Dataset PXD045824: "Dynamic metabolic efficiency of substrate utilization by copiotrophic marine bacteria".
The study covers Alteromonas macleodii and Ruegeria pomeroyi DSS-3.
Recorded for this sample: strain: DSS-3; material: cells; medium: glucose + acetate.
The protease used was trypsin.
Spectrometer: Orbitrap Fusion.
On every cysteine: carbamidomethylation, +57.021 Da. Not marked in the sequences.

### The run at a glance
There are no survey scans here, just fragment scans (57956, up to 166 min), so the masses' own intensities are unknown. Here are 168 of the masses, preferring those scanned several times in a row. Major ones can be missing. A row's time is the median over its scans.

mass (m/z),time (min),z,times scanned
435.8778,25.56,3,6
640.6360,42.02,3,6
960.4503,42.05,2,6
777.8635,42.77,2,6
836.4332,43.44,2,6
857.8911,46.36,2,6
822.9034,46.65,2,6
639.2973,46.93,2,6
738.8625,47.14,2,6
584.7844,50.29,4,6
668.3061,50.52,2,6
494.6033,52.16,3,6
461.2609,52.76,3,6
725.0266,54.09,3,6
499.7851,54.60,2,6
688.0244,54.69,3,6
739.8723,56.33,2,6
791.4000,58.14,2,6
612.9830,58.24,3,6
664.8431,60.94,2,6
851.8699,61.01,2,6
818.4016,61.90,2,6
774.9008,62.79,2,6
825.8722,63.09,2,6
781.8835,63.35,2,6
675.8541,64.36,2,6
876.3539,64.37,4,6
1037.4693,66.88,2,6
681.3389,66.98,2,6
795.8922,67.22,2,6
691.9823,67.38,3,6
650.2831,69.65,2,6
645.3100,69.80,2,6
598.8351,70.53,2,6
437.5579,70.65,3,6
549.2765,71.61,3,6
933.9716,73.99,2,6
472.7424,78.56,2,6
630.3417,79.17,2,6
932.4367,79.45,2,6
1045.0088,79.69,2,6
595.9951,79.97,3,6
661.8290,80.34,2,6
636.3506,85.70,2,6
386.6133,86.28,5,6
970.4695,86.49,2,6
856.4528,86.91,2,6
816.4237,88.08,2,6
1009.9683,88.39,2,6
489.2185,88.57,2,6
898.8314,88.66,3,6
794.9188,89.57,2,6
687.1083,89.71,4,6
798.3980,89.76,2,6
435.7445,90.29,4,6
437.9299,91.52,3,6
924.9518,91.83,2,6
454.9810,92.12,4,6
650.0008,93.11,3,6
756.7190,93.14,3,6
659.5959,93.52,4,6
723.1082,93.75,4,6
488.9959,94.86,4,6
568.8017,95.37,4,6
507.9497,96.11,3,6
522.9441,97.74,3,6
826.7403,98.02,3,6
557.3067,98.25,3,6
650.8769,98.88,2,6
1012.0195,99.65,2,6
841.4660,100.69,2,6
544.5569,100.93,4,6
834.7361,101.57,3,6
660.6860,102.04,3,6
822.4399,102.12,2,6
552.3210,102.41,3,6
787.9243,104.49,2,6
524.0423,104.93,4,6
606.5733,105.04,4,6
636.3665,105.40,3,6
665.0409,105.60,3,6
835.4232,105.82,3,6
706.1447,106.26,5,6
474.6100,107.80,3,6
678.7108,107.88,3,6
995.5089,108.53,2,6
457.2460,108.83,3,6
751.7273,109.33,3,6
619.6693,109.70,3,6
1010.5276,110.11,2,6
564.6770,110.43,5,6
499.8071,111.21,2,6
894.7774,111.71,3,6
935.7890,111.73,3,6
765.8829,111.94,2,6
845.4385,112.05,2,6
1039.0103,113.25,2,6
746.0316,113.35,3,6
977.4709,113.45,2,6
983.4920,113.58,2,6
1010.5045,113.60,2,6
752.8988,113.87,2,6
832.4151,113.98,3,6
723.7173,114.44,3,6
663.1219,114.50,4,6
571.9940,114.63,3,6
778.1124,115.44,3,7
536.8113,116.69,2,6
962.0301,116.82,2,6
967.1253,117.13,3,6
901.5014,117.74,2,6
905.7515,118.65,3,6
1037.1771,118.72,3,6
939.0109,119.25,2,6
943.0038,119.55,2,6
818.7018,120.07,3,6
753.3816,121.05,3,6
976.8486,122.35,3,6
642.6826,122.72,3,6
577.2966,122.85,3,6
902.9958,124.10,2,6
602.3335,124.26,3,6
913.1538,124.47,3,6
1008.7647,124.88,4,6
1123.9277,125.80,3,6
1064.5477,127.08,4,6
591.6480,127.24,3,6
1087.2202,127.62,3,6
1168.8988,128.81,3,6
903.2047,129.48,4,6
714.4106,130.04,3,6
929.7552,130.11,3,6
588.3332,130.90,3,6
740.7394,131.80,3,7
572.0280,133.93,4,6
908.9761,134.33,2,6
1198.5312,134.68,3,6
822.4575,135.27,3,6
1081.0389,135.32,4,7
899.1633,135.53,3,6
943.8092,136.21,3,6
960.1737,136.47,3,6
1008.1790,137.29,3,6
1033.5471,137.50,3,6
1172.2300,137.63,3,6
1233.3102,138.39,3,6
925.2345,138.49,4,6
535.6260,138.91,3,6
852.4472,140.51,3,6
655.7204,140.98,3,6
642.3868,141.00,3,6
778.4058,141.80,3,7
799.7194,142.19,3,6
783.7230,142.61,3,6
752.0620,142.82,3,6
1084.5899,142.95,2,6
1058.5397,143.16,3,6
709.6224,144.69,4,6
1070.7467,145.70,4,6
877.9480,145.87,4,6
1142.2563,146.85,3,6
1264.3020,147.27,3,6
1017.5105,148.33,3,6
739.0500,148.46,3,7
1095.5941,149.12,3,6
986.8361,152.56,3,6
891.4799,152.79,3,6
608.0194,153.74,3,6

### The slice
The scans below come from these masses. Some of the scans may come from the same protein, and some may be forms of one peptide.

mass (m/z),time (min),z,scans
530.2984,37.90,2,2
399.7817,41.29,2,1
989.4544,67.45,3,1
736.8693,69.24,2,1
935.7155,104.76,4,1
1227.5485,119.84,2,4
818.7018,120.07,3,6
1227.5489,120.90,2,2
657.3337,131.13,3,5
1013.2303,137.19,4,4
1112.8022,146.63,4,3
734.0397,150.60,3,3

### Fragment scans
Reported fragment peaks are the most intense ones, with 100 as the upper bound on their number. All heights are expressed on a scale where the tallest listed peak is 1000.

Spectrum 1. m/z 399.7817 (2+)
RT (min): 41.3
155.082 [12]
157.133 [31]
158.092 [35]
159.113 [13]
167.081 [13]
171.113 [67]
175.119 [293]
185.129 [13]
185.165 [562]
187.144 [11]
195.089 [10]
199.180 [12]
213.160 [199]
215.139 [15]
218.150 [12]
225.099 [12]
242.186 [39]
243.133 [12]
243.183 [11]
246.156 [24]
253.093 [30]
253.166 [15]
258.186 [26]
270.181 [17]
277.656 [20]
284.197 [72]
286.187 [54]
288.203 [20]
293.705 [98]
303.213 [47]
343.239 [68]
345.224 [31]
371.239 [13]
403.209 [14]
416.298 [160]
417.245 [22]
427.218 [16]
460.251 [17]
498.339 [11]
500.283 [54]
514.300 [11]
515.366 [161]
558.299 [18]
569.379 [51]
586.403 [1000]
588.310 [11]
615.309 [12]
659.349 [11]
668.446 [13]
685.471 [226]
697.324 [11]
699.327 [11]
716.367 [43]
First choice: IVAVLKR (0.99)
Protein: Invasion associated family protein (SPO3348, Q5LN64)
Peaks accounted for:
  158.09 y1-NH3
  171.11 internal-VA
  175.12 y1
  185.17 a2
  213.16 b2
  242.19 internal-LK
  258.19 y4++
  270.18 internal-VAV
  284.20 b3
  286.19 y2-NH3
  293.71 y5++
  303.21 y2
  343.24 y6++
  416.30 y3
  498.34 y4-NH3
  515.37 y4
  569.38 y5-NH3
  586.40 y5
  668.45 y6-NH3
  685.47 y6
Likely co-fragmented peptide: LLDHGAQDVAR (3+, m/z 398.88): y2 246.16, y3 345.22, y4 460.25, y5 588.31, y6 659.35, y7 716.37

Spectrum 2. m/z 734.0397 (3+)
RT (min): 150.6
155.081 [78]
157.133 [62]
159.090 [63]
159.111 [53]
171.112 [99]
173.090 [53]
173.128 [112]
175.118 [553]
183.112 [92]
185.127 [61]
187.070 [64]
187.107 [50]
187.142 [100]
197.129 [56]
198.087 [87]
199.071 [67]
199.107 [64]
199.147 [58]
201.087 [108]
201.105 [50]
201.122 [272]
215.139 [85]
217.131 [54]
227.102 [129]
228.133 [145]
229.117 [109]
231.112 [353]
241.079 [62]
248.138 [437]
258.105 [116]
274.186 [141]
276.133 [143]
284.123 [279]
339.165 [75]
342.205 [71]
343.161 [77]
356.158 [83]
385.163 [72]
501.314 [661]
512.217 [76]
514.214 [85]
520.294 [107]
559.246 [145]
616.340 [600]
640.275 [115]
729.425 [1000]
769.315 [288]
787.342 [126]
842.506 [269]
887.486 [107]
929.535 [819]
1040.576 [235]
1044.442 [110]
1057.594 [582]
First choice: QFPEGPMQEVQSLLDNIVR (0.99)
Protein: DUF302 domain-containing protein (SPO3273, Q5LND8)
Peaks accounted for:
  155.08 internal-GP
  173.13 internal-SL-CO
  175.12 y1
  183.11 internal-SL-H2O
  187.07 internal-EG
  199.11 internal-PE-CO
  201.12 internal-SL
  227.10 internal-PE
  228.13 internal-VQ
  229.12 internal-EV
  248.14 a2
  258.11 internal-QE
  274.19 y2
  276.13 b2
  284.12 internal-PEG
  343.16 internal-LDN
  356.16 b3-NH3
  501.31 y4
  512.22 internal-PEGPM
  520.29 y9-H2O++
  559.25 b5
  616.34 y5
  640.28 internal-PEGPMQ
  729.43 y6
  787.34 b7
  842.51 y7
  929.54 y8
  1040.58 y9-NH3
  1044.44 b9
  1057.59 y9

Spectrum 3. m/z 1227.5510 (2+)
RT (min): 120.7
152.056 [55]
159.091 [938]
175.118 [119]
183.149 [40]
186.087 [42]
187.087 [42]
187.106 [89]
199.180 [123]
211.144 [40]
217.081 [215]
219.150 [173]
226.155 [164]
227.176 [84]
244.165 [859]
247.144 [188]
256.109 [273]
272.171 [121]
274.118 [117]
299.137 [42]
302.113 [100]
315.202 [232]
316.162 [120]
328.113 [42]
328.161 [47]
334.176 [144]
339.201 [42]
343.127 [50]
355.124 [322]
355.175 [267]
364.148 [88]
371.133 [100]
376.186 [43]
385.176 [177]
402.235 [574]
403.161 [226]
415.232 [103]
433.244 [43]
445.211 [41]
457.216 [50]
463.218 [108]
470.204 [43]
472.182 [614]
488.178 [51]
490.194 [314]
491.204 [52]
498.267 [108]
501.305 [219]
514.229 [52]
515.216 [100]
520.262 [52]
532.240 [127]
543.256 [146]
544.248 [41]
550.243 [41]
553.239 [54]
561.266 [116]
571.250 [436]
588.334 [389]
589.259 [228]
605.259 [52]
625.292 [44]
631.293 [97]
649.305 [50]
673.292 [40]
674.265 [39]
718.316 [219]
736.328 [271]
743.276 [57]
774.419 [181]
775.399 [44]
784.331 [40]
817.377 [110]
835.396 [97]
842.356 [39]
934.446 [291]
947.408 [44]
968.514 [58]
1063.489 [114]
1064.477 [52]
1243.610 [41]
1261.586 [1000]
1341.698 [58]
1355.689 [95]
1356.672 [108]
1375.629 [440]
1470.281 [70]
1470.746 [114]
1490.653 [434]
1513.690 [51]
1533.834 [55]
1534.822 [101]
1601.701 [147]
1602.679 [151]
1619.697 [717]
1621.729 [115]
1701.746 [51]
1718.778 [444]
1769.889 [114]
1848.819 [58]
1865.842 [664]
First choice: TDWSVFVEDNPTECWSVSAPK (0.99)
Protein: Invasion associated family protein (SPO3348, Q5LN64)
Peaks accounted for:
  159.09 imm W
  187.11 internal-SV
  217.08 b2
  219.15 internal-VF-CO
  226.16 y2-H2O
  244.17 y2
  247.14 internal-VF
  256.11 internal-WS-H2O
  274.12 internal-WS
  302.11 internal-DW
  315.20 y3
  316.16 internal-SVF-H2O
  334.18 internal-SVF
  376.19 internal-FVE
  402.24 y4
  403.16 b3
  433.24 internal-SVFV
  472.18 b4-H2O
  488.18 internal-PTEC
  490.19 b4
  501.31 y5
  561.27 a5
  571.25 b5-H2O
  588.33 y6
  589.26 b5
  631.29 y11++
  718.32 b6-H2O
  736.33 b6
  774.42 y7
  835.40 b7
  934.45 y8
  1063.49 y9
  1261.59 y11
  1375.63 y12
  1490.65 y13
  1601.70 y14-H2O
  1602.68 y14-NH3
  1619.70 y14
  1701.75 y15-NH3
  1718.78 y15
  1848.82 y16-NH3
  1865.84 y16

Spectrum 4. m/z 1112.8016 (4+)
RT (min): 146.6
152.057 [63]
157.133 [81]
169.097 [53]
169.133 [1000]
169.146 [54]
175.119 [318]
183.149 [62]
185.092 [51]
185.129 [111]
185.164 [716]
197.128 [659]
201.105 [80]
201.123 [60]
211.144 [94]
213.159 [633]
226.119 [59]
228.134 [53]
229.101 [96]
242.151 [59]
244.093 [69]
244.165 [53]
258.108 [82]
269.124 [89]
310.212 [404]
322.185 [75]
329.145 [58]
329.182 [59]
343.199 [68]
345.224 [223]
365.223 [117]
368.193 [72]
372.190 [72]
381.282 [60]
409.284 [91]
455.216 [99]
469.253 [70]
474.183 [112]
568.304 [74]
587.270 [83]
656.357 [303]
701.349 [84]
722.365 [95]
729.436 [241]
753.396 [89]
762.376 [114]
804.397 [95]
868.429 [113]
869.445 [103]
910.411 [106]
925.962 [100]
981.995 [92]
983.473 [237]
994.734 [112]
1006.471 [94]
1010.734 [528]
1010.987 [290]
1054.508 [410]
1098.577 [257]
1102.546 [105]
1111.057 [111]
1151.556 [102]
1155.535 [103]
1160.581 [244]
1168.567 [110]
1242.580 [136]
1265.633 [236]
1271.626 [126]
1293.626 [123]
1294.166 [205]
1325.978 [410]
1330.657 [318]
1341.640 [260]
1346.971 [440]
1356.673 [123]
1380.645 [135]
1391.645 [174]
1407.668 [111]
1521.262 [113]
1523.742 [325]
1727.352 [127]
First choice: not identified

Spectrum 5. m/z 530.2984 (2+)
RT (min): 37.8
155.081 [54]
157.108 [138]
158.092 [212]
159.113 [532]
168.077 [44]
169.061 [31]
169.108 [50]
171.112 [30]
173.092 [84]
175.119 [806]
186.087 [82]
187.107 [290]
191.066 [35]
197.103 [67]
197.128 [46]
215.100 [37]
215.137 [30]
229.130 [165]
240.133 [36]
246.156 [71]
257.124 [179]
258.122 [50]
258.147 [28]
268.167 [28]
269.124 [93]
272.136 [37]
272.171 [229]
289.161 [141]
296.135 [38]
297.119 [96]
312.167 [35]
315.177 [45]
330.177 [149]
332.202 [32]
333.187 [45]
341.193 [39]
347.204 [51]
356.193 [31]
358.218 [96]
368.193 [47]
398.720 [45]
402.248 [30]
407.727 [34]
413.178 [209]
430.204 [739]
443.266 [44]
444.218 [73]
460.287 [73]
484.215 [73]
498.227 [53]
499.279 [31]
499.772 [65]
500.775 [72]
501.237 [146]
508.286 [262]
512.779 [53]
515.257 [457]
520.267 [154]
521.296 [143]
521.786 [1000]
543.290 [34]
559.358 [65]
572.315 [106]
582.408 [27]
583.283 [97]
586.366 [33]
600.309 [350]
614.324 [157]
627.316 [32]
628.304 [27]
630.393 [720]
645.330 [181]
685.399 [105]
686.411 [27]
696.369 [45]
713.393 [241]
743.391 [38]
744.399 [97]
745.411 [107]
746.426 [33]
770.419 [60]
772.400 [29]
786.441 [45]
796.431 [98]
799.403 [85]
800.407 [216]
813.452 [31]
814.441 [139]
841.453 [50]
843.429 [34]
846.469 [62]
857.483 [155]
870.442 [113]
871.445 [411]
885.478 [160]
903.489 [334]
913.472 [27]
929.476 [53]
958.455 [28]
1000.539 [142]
First choice: RGTDAVLTAR (0.99)
Protein: Invasion associated family protein (SPO3348, Q5LN64)
Peaks accounted for:
  155.08 internal-TA-H2O
  157.11 y1-H2O
  158.09 y1-NH3
  171.11 internal-AV
  173.09 internal-TA
  175.12 y1
  197.10 b2-NH3
  197.13 internal-LT-H2O
  215.14 internal-LT
  229.13 y2-NH3
  246.16 y2
  315.18 b3
  330.18 y3-NH3
  347.20 y3
  398.72 b8-H2O++
  407.73 b8++
  413.18 b4-NH3
  430.20 b4
  443.27 y4-NH3
  460.29 y4
  484.22 b5-NH3
  501.24 b5
  521.30 p-H2O++
  521.79 p-NH3++
  559.36 y5
  572.32 a6
  583.28 b6-NH3
  600.31 b6
  630.39 y6
  685.40 a7
  696.37 b7-NH3
  713.39 b7
  786.44 a8
  796.43 b8-H2O
  814.44 b8
  846.47 y8
  857.48 a9
  885.48 b9
  903.49 y9
Likely co-fragmented peptide: SVAGQVPEGGR (2+, m/z 528.77): b2 187.11, b3 258.15, y3 289.16, y5 515.26, y6 614.32, y8 799.40, y9 870.44

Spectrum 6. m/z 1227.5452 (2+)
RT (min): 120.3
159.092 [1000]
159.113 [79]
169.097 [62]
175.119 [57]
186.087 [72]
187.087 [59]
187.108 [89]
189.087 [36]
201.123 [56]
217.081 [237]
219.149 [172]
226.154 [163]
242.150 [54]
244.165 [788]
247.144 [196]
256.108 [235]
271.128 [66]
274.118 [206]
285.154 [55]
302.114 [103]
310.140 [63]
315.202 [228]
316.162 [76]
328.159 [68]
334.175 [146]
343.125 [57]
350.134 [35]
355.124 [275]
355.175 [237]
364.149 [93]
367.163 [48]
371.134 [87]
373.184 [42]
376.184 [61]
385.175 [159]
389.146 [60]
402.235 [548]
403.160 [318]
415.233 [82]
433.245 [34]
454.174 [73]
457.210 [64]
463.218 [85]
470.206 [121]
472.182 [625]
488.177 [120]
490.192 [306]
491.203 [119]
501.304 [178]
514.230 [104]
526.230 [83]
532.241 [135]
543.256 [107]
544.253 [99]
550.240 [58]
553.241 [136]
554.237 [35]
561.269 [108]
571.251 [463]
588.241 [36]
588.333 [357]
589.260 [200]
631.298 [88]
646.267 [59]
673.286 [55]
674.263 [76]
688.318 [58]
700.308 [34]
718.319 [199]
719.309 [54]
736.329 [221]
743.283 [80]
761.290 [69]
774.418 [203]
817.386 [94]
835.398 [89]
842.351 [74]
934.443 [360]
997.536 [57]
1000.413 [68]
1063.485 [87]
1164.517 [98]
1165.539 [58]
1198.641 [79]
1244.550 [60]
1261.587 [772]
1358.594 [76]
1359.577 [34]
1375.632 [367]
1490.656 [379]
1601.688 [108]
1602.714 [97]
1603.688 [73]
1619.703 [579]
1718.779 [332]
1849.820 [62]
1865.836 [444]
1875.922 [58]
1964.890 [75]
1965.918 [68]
Same precursor as scan 3 and at about the same time. Shared peaks include that scan's y9, y11, y11++, y12, y13, y14, y15 and y16.
First choice: TDWSVFVEDNPTECWSVSAPK (0.99)
Protein: Invasion associated family protein (SPO3348, Q5LN64)
Peaks accounted for:
  159.09 imm W
  159.11 internal-SV-CO
  169.10 internal-AP
  187.11 internal-SV
  189.09 a2
  217.08 b2
  219.15 internal-VF-CO
  226.15 y2-H2O
  244.17 y2
  247.14 internal-VF
  256.11 internal-WS-H2O
  274.12 internal-WS
  302.11 internal-DW
  315.20 y3
  334.18 internal-SVF
  355.18 internal-WSV-H2O
  371.13 internal-DWS-H2O
  373.18 internal-WSV
  376.18 internal-FVE
  389.15 internal-DWS
  402.24 y4
  403.16 b3
  433.25 internal-SVFV
  472.18 b4-H2O
  488.18 internal-PTEC
  490.19 b4
  501.30 y5
  561.27 a5
  571.25 b5-H2O
  588.33 y6
  589.26 b5
  631.30 y11++
  674.26 internal-PTECW
  688.32 y12++
  718.32 b6-H2O
  736.33 b6
  761.29 internal-PTECWS
  774.42 y7
  817.39 b7-H2O
  835.40 b7
  934.44 y8
  1063.49 y9
  1244.55 y11-NH3
  1261.59 y11
  1358.59 y12-NH3
  1375.63 y12
  1490.66 y13
  1601.69 y14-H2O
  1619.70 y14
  1718.78 y15
  1865.84 y16
  1964.89 y17

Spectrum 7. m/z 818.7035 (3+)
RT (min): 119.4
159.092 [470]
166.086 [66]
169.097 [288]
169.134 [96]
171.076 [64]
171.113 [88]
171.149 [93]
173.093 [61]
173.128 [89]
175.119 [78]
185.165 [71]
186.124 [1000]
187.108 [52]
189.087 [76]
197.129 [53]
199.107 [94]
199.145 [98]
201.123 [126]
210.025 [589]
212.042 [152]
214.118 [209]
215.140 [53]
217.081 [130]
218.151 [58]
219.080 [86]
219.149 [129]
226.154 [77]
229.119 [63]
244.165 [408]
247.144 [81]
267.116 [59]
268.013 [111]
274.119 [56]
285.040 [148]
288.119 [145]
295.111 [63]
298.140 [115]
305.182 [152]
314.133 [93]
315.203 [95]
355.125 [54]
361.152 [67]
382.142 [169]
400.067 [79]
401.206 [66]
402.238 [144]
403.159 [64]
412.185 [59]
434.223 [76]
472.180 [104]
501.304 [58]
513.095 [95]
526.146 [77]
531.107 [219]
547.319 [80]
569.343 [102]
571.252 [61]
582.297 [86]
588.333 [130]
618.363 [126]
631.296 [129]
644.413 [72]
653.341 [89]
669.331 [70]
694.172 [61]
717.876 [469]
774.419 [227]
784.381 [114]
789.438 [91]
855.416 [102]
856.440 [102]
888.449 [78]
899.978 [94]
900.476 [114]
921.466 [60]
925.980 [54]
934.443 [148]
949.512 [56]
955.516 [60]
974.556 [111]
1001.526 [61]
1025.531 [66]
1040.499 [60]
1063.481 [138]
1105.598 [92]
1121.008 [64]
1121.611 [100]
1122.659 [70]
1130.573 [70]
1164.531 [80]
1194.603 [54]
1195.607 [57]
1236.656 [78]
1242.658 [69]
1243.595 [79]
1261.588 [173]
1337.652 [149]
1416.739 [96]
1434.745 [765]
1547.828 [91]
Same neutral mass as scan 3, in a different charge state. Shared peaks include that scan's y4, y5, y6, y7, y8, y9, y11 and y11++.
First choice: TDWSVFVEDNPTECWSVSAPK (0.99)
Protein: Invasion associated family protein (SPO3348, Q5LN64)
Peaks accounted for:
  159.09 imm W
  189.09 a2
  217.08 b2
  226.15 y2-H2O
  244.17 y2
  315.20 y3
  402.24 y4
  403.16 b3
  472.18 b4-H2O
  501.30 y5
  571.25 b5-H2O
  588.33 y6
  631.30 y11++
  774.42 y7
  934.44 y8
  1063.48 y9
  1164.53 y10
  1261.59 y11

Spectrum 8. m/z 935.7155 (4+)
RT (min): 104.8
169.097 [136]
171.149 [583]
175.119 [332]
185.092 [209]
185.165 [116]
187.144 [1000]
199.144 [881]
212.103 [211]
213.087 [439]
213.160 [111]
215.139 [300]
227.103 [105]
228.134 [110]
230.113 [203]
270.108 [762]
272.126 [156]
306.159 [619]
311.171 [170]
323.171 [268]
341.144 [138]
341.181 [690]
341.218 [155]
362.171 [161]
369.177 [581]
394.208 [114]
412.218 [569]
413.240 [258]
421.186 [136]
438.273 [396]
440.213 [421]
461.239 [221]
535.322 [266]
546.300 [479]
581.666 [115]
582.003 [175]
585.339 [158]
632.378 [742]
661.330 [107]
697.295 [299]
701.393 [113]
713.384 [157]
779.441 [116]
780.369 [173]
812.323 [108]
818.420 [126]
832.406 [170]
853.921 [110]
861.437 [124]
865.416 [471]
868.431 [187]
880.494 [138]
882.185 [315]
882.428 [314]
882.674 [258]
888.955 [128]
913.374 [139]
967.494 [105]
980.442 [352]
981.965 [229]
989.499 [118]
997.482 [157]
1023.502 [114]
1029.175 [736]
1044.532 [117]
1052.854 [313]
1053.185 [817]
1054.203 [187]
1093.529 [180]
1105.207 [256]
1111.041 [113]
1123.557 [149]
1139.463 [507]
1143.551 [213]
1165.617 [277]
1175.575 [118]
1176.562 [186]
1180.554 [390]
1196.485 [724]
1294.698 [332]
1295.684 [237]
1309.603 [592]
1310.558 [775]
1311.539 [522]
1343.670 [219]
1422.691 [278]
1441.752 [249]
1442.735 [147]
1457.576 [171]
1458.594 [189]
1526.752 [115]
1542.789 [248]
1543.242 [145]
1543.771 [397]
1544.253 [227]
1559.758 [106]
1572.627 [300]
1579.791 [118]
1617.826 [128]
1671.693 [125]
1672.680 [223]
First choice: unidentified

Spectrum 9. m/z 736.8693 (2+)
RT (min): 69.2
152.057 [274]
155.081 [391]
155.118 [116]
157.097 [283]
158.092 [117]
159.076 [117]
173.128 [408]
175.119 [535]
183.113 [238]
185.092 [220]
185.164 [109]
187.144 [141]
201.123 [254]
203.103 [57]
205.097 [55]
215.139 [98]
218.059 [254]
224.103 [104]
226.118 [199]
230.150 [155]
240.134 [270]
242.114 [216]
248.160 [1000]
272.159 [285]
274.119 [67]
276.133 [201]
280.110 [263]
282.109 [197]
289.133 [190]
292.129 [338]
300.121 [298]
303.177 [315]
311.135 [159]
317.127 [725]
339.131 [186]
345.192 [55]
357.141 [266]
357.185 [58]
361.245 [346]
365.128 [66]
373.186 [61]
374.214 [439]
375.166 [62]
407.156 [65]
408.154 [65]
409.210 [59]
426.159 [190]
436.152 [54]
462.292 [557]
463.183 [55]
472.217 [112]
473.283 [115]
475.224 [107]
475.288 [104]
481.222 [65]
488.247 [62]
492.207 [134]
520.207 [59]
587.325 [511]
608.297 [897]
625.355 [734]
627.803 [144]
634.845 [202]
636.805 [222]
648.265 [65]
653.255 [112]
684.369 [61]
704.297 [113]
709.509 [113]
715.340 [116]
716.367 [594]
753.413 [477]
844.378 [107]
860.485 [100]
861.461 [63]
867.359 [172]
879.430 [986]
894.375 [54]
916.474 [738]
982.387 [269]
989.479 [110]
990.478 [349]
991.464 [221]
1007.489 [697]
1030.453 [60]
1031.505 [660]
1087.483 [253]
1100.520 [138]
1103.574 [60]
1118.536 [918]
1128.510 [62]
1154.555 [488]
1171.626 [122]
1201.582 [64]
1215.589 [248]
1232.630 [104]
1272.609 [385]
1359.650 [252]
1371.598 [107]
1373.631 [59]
First choice: LSGPSDYQYTITK (0.99)
Protein: Carbohydrate kinase, pfkB family (SPO1694, Q5LSS2)
Peaks accounted for:
  173.13 a2
  183.11 b2-H2O
  201.12 b2
  224.10 internal-SGP-H2O
  230.15 a3
  240.13 b3-H2O
  242.11 internal-SGP
  248.16 y2
  282.11 internal-PSD-H2O
  300.12 internal-PSD
  357.14 internal-GPSD
  361.25 y3
  407.16 internal-DYQ
  462.29 y4
  463.18 internal-PSDY
  608.30 y10++
  625.36 y5
  627.80 y11-H2O++
  636.81 y11++
  753.41 y6
  916.47 y7
  1031.51 y8
  1100.52 y9-H2O
  1118.54 y9
  1215.59 y10
  1272.61 y11
  1359.65 y12
Likely co-fragmented peptide: VGCFQYENVAGAR (2+, m/z 735.84): b2 157.10, y1 175.12, y3 303.18, b3 317.13, y4 374.21, y5 473.28, y6 587.33, y7 716.37, y8 879.43, y9 1007.49, y10 1154.56

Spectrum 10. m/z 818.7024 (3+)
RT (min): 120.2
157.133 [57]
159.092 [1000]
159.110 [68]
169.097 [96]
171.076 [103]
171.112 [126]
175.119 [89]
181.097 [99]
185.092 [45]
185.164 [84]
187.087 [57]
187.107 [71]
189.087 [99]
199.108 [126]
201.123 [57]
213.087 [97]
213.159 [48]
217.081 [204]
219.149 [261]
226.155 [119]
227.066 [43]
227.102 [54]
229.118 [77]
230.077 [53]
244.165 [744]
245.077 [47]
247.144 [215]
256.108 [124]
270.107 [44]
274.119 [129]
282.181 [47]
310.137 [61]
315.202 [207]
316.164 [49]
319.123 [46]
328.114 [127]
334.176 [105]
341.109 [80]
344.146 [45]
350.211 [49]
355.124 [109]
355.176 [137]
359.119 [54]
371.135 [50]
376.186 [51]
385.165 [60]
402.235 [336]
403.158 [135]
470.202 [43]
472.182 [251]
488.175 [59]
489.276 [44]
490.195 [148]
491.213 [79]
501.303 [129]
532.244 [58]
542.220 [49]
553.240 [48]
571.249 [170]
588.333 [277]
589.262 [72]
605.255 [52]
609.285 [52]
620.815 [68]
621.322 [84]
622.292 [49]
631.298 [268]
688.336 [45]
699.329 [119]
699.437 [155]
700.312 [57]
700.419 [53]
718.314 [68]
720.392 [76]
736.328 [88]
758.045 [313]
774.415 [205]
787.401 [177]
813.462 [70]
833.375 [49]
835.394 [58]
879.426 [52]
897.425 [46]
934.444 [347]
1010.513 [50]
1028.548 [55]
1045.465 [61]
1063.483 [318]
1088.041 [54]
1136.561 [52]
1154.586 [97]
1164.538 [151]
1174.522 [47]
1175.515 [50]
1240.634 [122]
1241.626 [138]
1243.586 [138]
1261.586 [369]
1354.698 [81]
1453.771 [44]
Same neutral mass as scan 3, at another charge and at about the same time. Shared peaks include scan 3's y4, y5, y6, y7, y8, y9, y11 and y11++.
First choice: TDWSVFVEDNPTECWSVSAPK (0.99)
Protein: Invasion associated family protein (SPO3348, Q5LN64)
Peaks accounted for:
  159.09 imm W
  169.10 internal-AP
  171.11 internal-PT-CO
  181.10 internal-PT-H2O
  187.11 internal-SV
  189.09 a2
  199.11 internal-PT
  201.12 internal-VE-CO
  217.08 b2
  219.15 internal-VF-CO
  226.16 y2-H2O
  227.07 internal-ED-H2O
  229.12 internal-VE
  230.08 internal-DN
  244.17 y2
  245.08 internal-ED
  247.14 internal-VF
  256.11 internal-WS-H2O
  274.12 internal-WS
  315.20 y3
  316.16 internal-SVF-H2O
  334.18 internal-SVF
  341.11 internal-EDN-H2O
  344.15 internal-VED
  359.12 internal-EDN
  376.19 internal-FVE
  402.24 y4
  403.16 b3
  472.18 b4-H2O
  490.20 b4
  491.21 internal-FVED
  501.30 y5
  532.24 y9++
  571.25 b5-H2O
  588.33 y6
  589.26 b5
  622.29 y11-H2O++
  631.30 y11++
  718.31 b6-H2O
  736.33 b6
  774.42 y7
  835.39 b7
  934.44 y8
  1045.47 y9-H2O
  1063.48 y9
  1164.54 y10
  1175.52 b10-H2O
  1243.59 y11-H2O
  1261.59 y11

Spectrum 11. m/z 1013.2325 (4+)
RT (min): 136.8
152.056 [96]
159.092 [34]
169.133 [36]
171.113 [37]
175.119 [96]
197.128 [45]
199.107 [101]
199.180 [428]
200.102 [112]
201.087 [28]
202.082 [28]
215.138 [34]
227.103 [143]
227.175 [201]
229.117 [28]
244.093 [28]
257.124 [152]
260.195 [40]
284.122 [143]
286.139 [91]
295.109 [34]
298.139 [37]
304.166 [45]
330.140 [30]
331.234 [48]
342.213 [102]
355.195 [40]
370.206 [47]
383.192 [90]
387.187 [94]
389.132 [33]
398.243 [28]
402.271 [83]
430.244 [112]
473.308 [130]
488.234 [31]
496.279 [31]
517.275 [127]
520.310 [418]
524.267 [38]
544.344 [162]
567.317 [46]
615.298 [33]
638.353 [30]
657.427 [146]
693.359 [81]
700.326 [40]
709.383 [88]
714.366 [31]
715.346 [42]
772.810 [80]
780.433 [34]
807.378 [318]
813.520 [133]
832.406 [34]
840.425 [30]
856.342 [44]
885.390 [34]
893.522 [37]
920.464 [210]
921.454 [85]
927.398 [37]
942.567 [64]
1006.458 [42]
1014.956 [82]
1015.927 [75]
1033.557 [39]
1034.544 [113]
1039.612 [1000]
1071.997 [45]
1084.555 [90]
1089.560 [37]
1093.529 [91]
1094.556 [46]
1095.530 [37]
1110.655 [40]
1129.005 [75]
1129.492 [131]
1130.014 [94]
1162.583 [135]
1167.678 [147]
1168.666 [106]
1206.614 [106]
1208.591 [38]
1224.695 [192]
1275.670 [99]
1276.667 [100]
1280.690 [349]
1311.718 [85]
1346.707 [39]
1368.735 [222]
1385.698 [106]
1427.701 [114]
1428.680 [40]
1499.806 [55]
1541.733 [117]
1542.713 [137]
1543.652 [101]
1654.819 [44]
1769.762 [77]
First choice: unknown
Several fragments fit a peptide of similar m/z: AQGLLDGYLNFSDISPWK (2+, m/z 1012.51): b2 200.10, b3 257.12, b4 370.21, y3 430.24, y4 517.28, y9 1093.53, y10 1206.61, y13 1541.73, y14 1654.82

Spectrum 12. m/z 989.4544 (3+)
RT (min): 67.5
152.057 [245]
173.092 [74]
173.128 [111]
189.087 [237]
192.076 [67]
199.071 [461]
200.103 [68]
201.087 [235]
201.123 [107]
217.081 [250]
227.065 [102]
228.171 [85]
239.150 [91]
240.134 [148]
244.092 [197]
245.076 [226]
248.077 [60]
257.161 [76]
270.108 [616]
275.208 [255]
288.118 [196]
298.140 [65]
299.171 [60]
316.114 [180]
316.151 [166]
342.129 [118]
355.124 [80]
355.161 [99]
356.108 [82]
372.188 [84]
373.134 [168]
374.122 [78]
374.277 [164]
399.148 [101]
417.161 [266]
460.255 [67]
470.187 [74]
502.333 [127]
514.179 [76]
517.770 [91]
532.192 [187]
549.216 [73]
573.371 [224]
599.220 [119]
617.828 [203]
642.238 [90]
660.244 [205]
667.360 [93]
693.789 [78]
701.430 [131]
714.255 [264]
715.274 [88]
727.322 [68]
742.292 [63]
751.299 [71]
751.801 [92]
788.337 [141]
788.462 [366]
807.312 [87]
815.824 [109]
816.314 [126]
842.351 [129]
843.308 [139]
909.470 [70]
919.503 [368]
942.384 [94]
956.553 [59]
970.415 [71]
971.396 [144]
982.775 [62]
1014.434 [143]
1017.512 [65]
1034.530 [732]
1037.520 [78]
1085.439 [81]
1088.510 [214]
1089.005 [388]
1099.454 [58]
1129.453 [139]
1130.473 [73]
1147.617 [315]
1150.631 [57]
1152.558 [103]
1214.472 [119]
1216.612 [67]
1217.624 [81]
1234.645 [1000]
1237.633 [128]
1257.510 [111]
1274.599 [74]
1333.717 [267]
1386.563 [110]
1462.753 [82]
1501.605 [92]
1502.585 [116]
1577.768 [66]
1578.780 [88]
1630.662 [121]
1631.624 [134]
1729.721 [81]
First choice: no peptide assigned
Several fragments fit a peptide of similar m/z: DTAEDQKPEDQEDEVSLDMSQAQVKK (3+, m/z 988.45): b2 217.08, y2 275.21, b3 288.12, y3 374.28, b4 417.16, y4 502.33, b5 532.19, y5 573.37, b6 660.24, y6 701.43, b7 788.34, y7 788.46, y8 919.50, b9 1014.43, y9 1034.53, y10 1147.62, y11 1234.65, y12 1333.72, b12 1386.56, y13 1462.75

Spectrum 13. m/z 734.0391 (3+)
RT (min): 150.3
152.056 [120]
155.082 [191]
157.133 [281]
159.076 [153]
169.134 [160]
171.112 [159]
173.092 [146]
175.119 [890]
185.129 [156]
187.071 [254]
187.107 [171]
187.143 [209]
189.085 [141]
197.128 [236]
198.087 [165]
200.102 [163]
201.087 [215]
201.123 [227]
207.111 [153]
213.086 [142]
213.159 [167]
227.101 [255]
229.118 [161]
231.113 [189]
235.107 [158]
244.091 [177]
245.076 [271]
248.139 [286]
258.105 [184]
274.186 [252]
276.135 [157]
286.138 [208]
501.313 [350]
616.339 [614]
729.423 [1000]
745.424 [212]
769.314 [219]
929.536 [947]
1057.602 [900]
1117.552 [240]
The same precursor as scan 2 and at about the same time. The peaks in common include that scan's b2, y1, y2, y4, y5, y6, y8 and y9.
First choice: QFPEGPMQEVQSLLDNIVR (0.90)
Protein: DUF302 domain-containing protein (SPO3273, Q5LND8)
Peaks accounted for:
  155.08 internal-GP
  159.08 internal-EG-CO
  175.12 y1
  187.07 internal-EG
  201.12 internal-SL
  213.16 internal-IV
  227.10 internal-PE
  229.12 internal-EV
  248.14 a2
  258.11 internal-QE
  274.19 y2
  276.14 b2
  501.31 y4
  616.34 y5
  729.42 y6
  929.54 y8
  1057.60 y9

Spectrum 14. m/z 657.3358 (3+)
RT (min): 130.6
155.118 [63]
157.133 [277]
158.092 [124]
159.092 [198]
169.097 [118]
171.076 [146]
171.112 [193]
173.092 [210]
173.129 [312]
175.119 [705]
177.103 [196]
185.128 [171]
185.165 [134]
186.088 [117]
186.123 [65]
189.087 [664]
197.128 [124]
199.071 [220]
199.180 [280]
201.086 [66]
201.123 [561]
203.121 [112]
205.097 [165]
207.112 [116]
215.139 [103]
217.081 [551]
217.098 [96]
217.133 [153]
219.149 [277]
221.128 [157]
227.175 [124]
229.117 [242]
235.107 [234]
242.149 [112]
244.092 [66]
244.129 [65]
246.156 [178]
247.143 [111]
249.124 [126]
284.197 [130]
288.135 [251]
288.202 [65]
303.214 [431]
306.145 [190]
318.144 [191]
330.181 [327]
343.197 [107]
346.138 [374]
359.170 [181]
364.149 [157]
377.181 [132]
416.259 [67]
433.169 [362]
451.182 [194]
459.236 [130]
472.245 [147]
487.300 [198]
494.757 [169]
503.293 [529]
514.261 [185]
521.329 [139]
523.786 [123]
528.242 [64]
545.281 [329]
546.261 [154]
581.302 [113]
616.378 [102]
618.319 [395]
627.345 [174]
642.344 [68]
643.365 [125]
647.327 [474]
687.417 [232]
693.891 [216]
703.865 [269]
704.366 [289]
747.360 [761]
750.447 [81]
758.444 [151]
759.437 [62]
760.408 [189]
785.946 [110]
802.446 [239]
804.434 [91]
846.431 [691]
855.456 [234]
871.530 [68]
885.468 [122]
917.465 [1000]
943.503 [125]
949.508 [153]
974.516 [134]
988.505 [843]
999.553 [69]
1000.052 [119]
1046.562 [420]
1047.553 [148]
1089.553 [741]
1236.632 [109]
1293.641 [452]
First choice: DTFSLLGFTAAVEDAEKR (0.99)
Protein: Invasion associated family protein (SPO3348, Q5LN64)
Peaks accounted for:
  158.09 y1-NH3
  171.11 internal-LG
  173.09 internal-TA
  173.13 internal-SL-CO
  175.12 y1
  177.10 internal-GF-CO
  189.09 a2
  199.07 b2-H2O
  199.18 internal-LL-CO
  201.09 internal-AE
  201.12 internal-SL
  205.10 internal-GF
  207.11 internal-FS-CO
  217.08 b2
  217.10 internal-FS-H2O
  221.13 internal-TF-CO
  227.18 internal-LL
  229.12 internal-VE
  235.11 internal-FS
  242.15 internal-AAV
  244.13 internal-TAA
  249.12 internal-TF
  284.20 internal-LLG
  288.14 internal-GFT-H2O
  303.21 y2
  306.15 internal-GFT
  343.20 internal-TAAV
  346.14 b3-H2O
  364.15 b3
  377.18 internal-GFTA
  433.17 b4-H2O
  451.18 b4
  459.24 y8++
  494.76 y9++
  503.29 y4
  545.28 y10++
  546.26 b5-H2O
  618.32 y5
  647.33 y12++
  703.87 y13++
  704.37 y13++ iso1
  747.36 y6
  760.41 y14++
  846.43 y7
  917.47 y8
  988.51 y9
  1089.55 y10
  1236.63 y11
  1293.64 y12

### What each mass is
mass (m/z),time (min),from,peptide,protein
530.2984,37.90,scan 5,RGTDAVLTAR,Invasion associated family protein (Q5LN64)
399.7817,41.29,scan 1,IVAVLKR,Invasion associated family protein (Q5LN64)
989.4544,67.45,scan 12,unknown,-
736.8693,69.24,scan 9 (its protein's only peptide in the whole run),LSGPSDYQYTITK,"Carbohydrate kinase, pfkB family (Q5LSS2) (rests on one peptide)"
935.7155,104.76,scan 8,unknown,-
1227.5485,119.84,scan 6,TDWSVFVEDNPTECWSVSAPK,Invasion associated family protein (Q5LN64)
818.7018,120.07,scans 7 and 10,TDWSVFVEDNPTECWSVSAPK,Invasion associated family protein (Q5LN64)
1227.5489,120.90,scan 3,TDWSVFVEDNPTECWSVSAPK,Invasion associated family protein (Q5LN64)
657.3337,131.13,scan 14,DTFSLLGFTAAVEDAEKR,Invasion associated family protein (Q5LN64)
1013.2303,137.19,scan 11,unknown,-
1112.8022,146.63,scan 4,unknown,-
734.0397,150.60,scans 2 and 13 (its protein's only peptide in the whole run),QFPEGPMQEVQSLLDNIVR,DUF302 domain-containing protein (Q5LND8) (rests on one peptide)

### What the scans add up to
- Scans 1, 3, 5, 6, 7, 10 and 14: 4 peptides of Invasion associated family protein (SPO3348, Q5LN64). These scans cover residues 38-58, 135-150 and 159-176 of its 179 residues.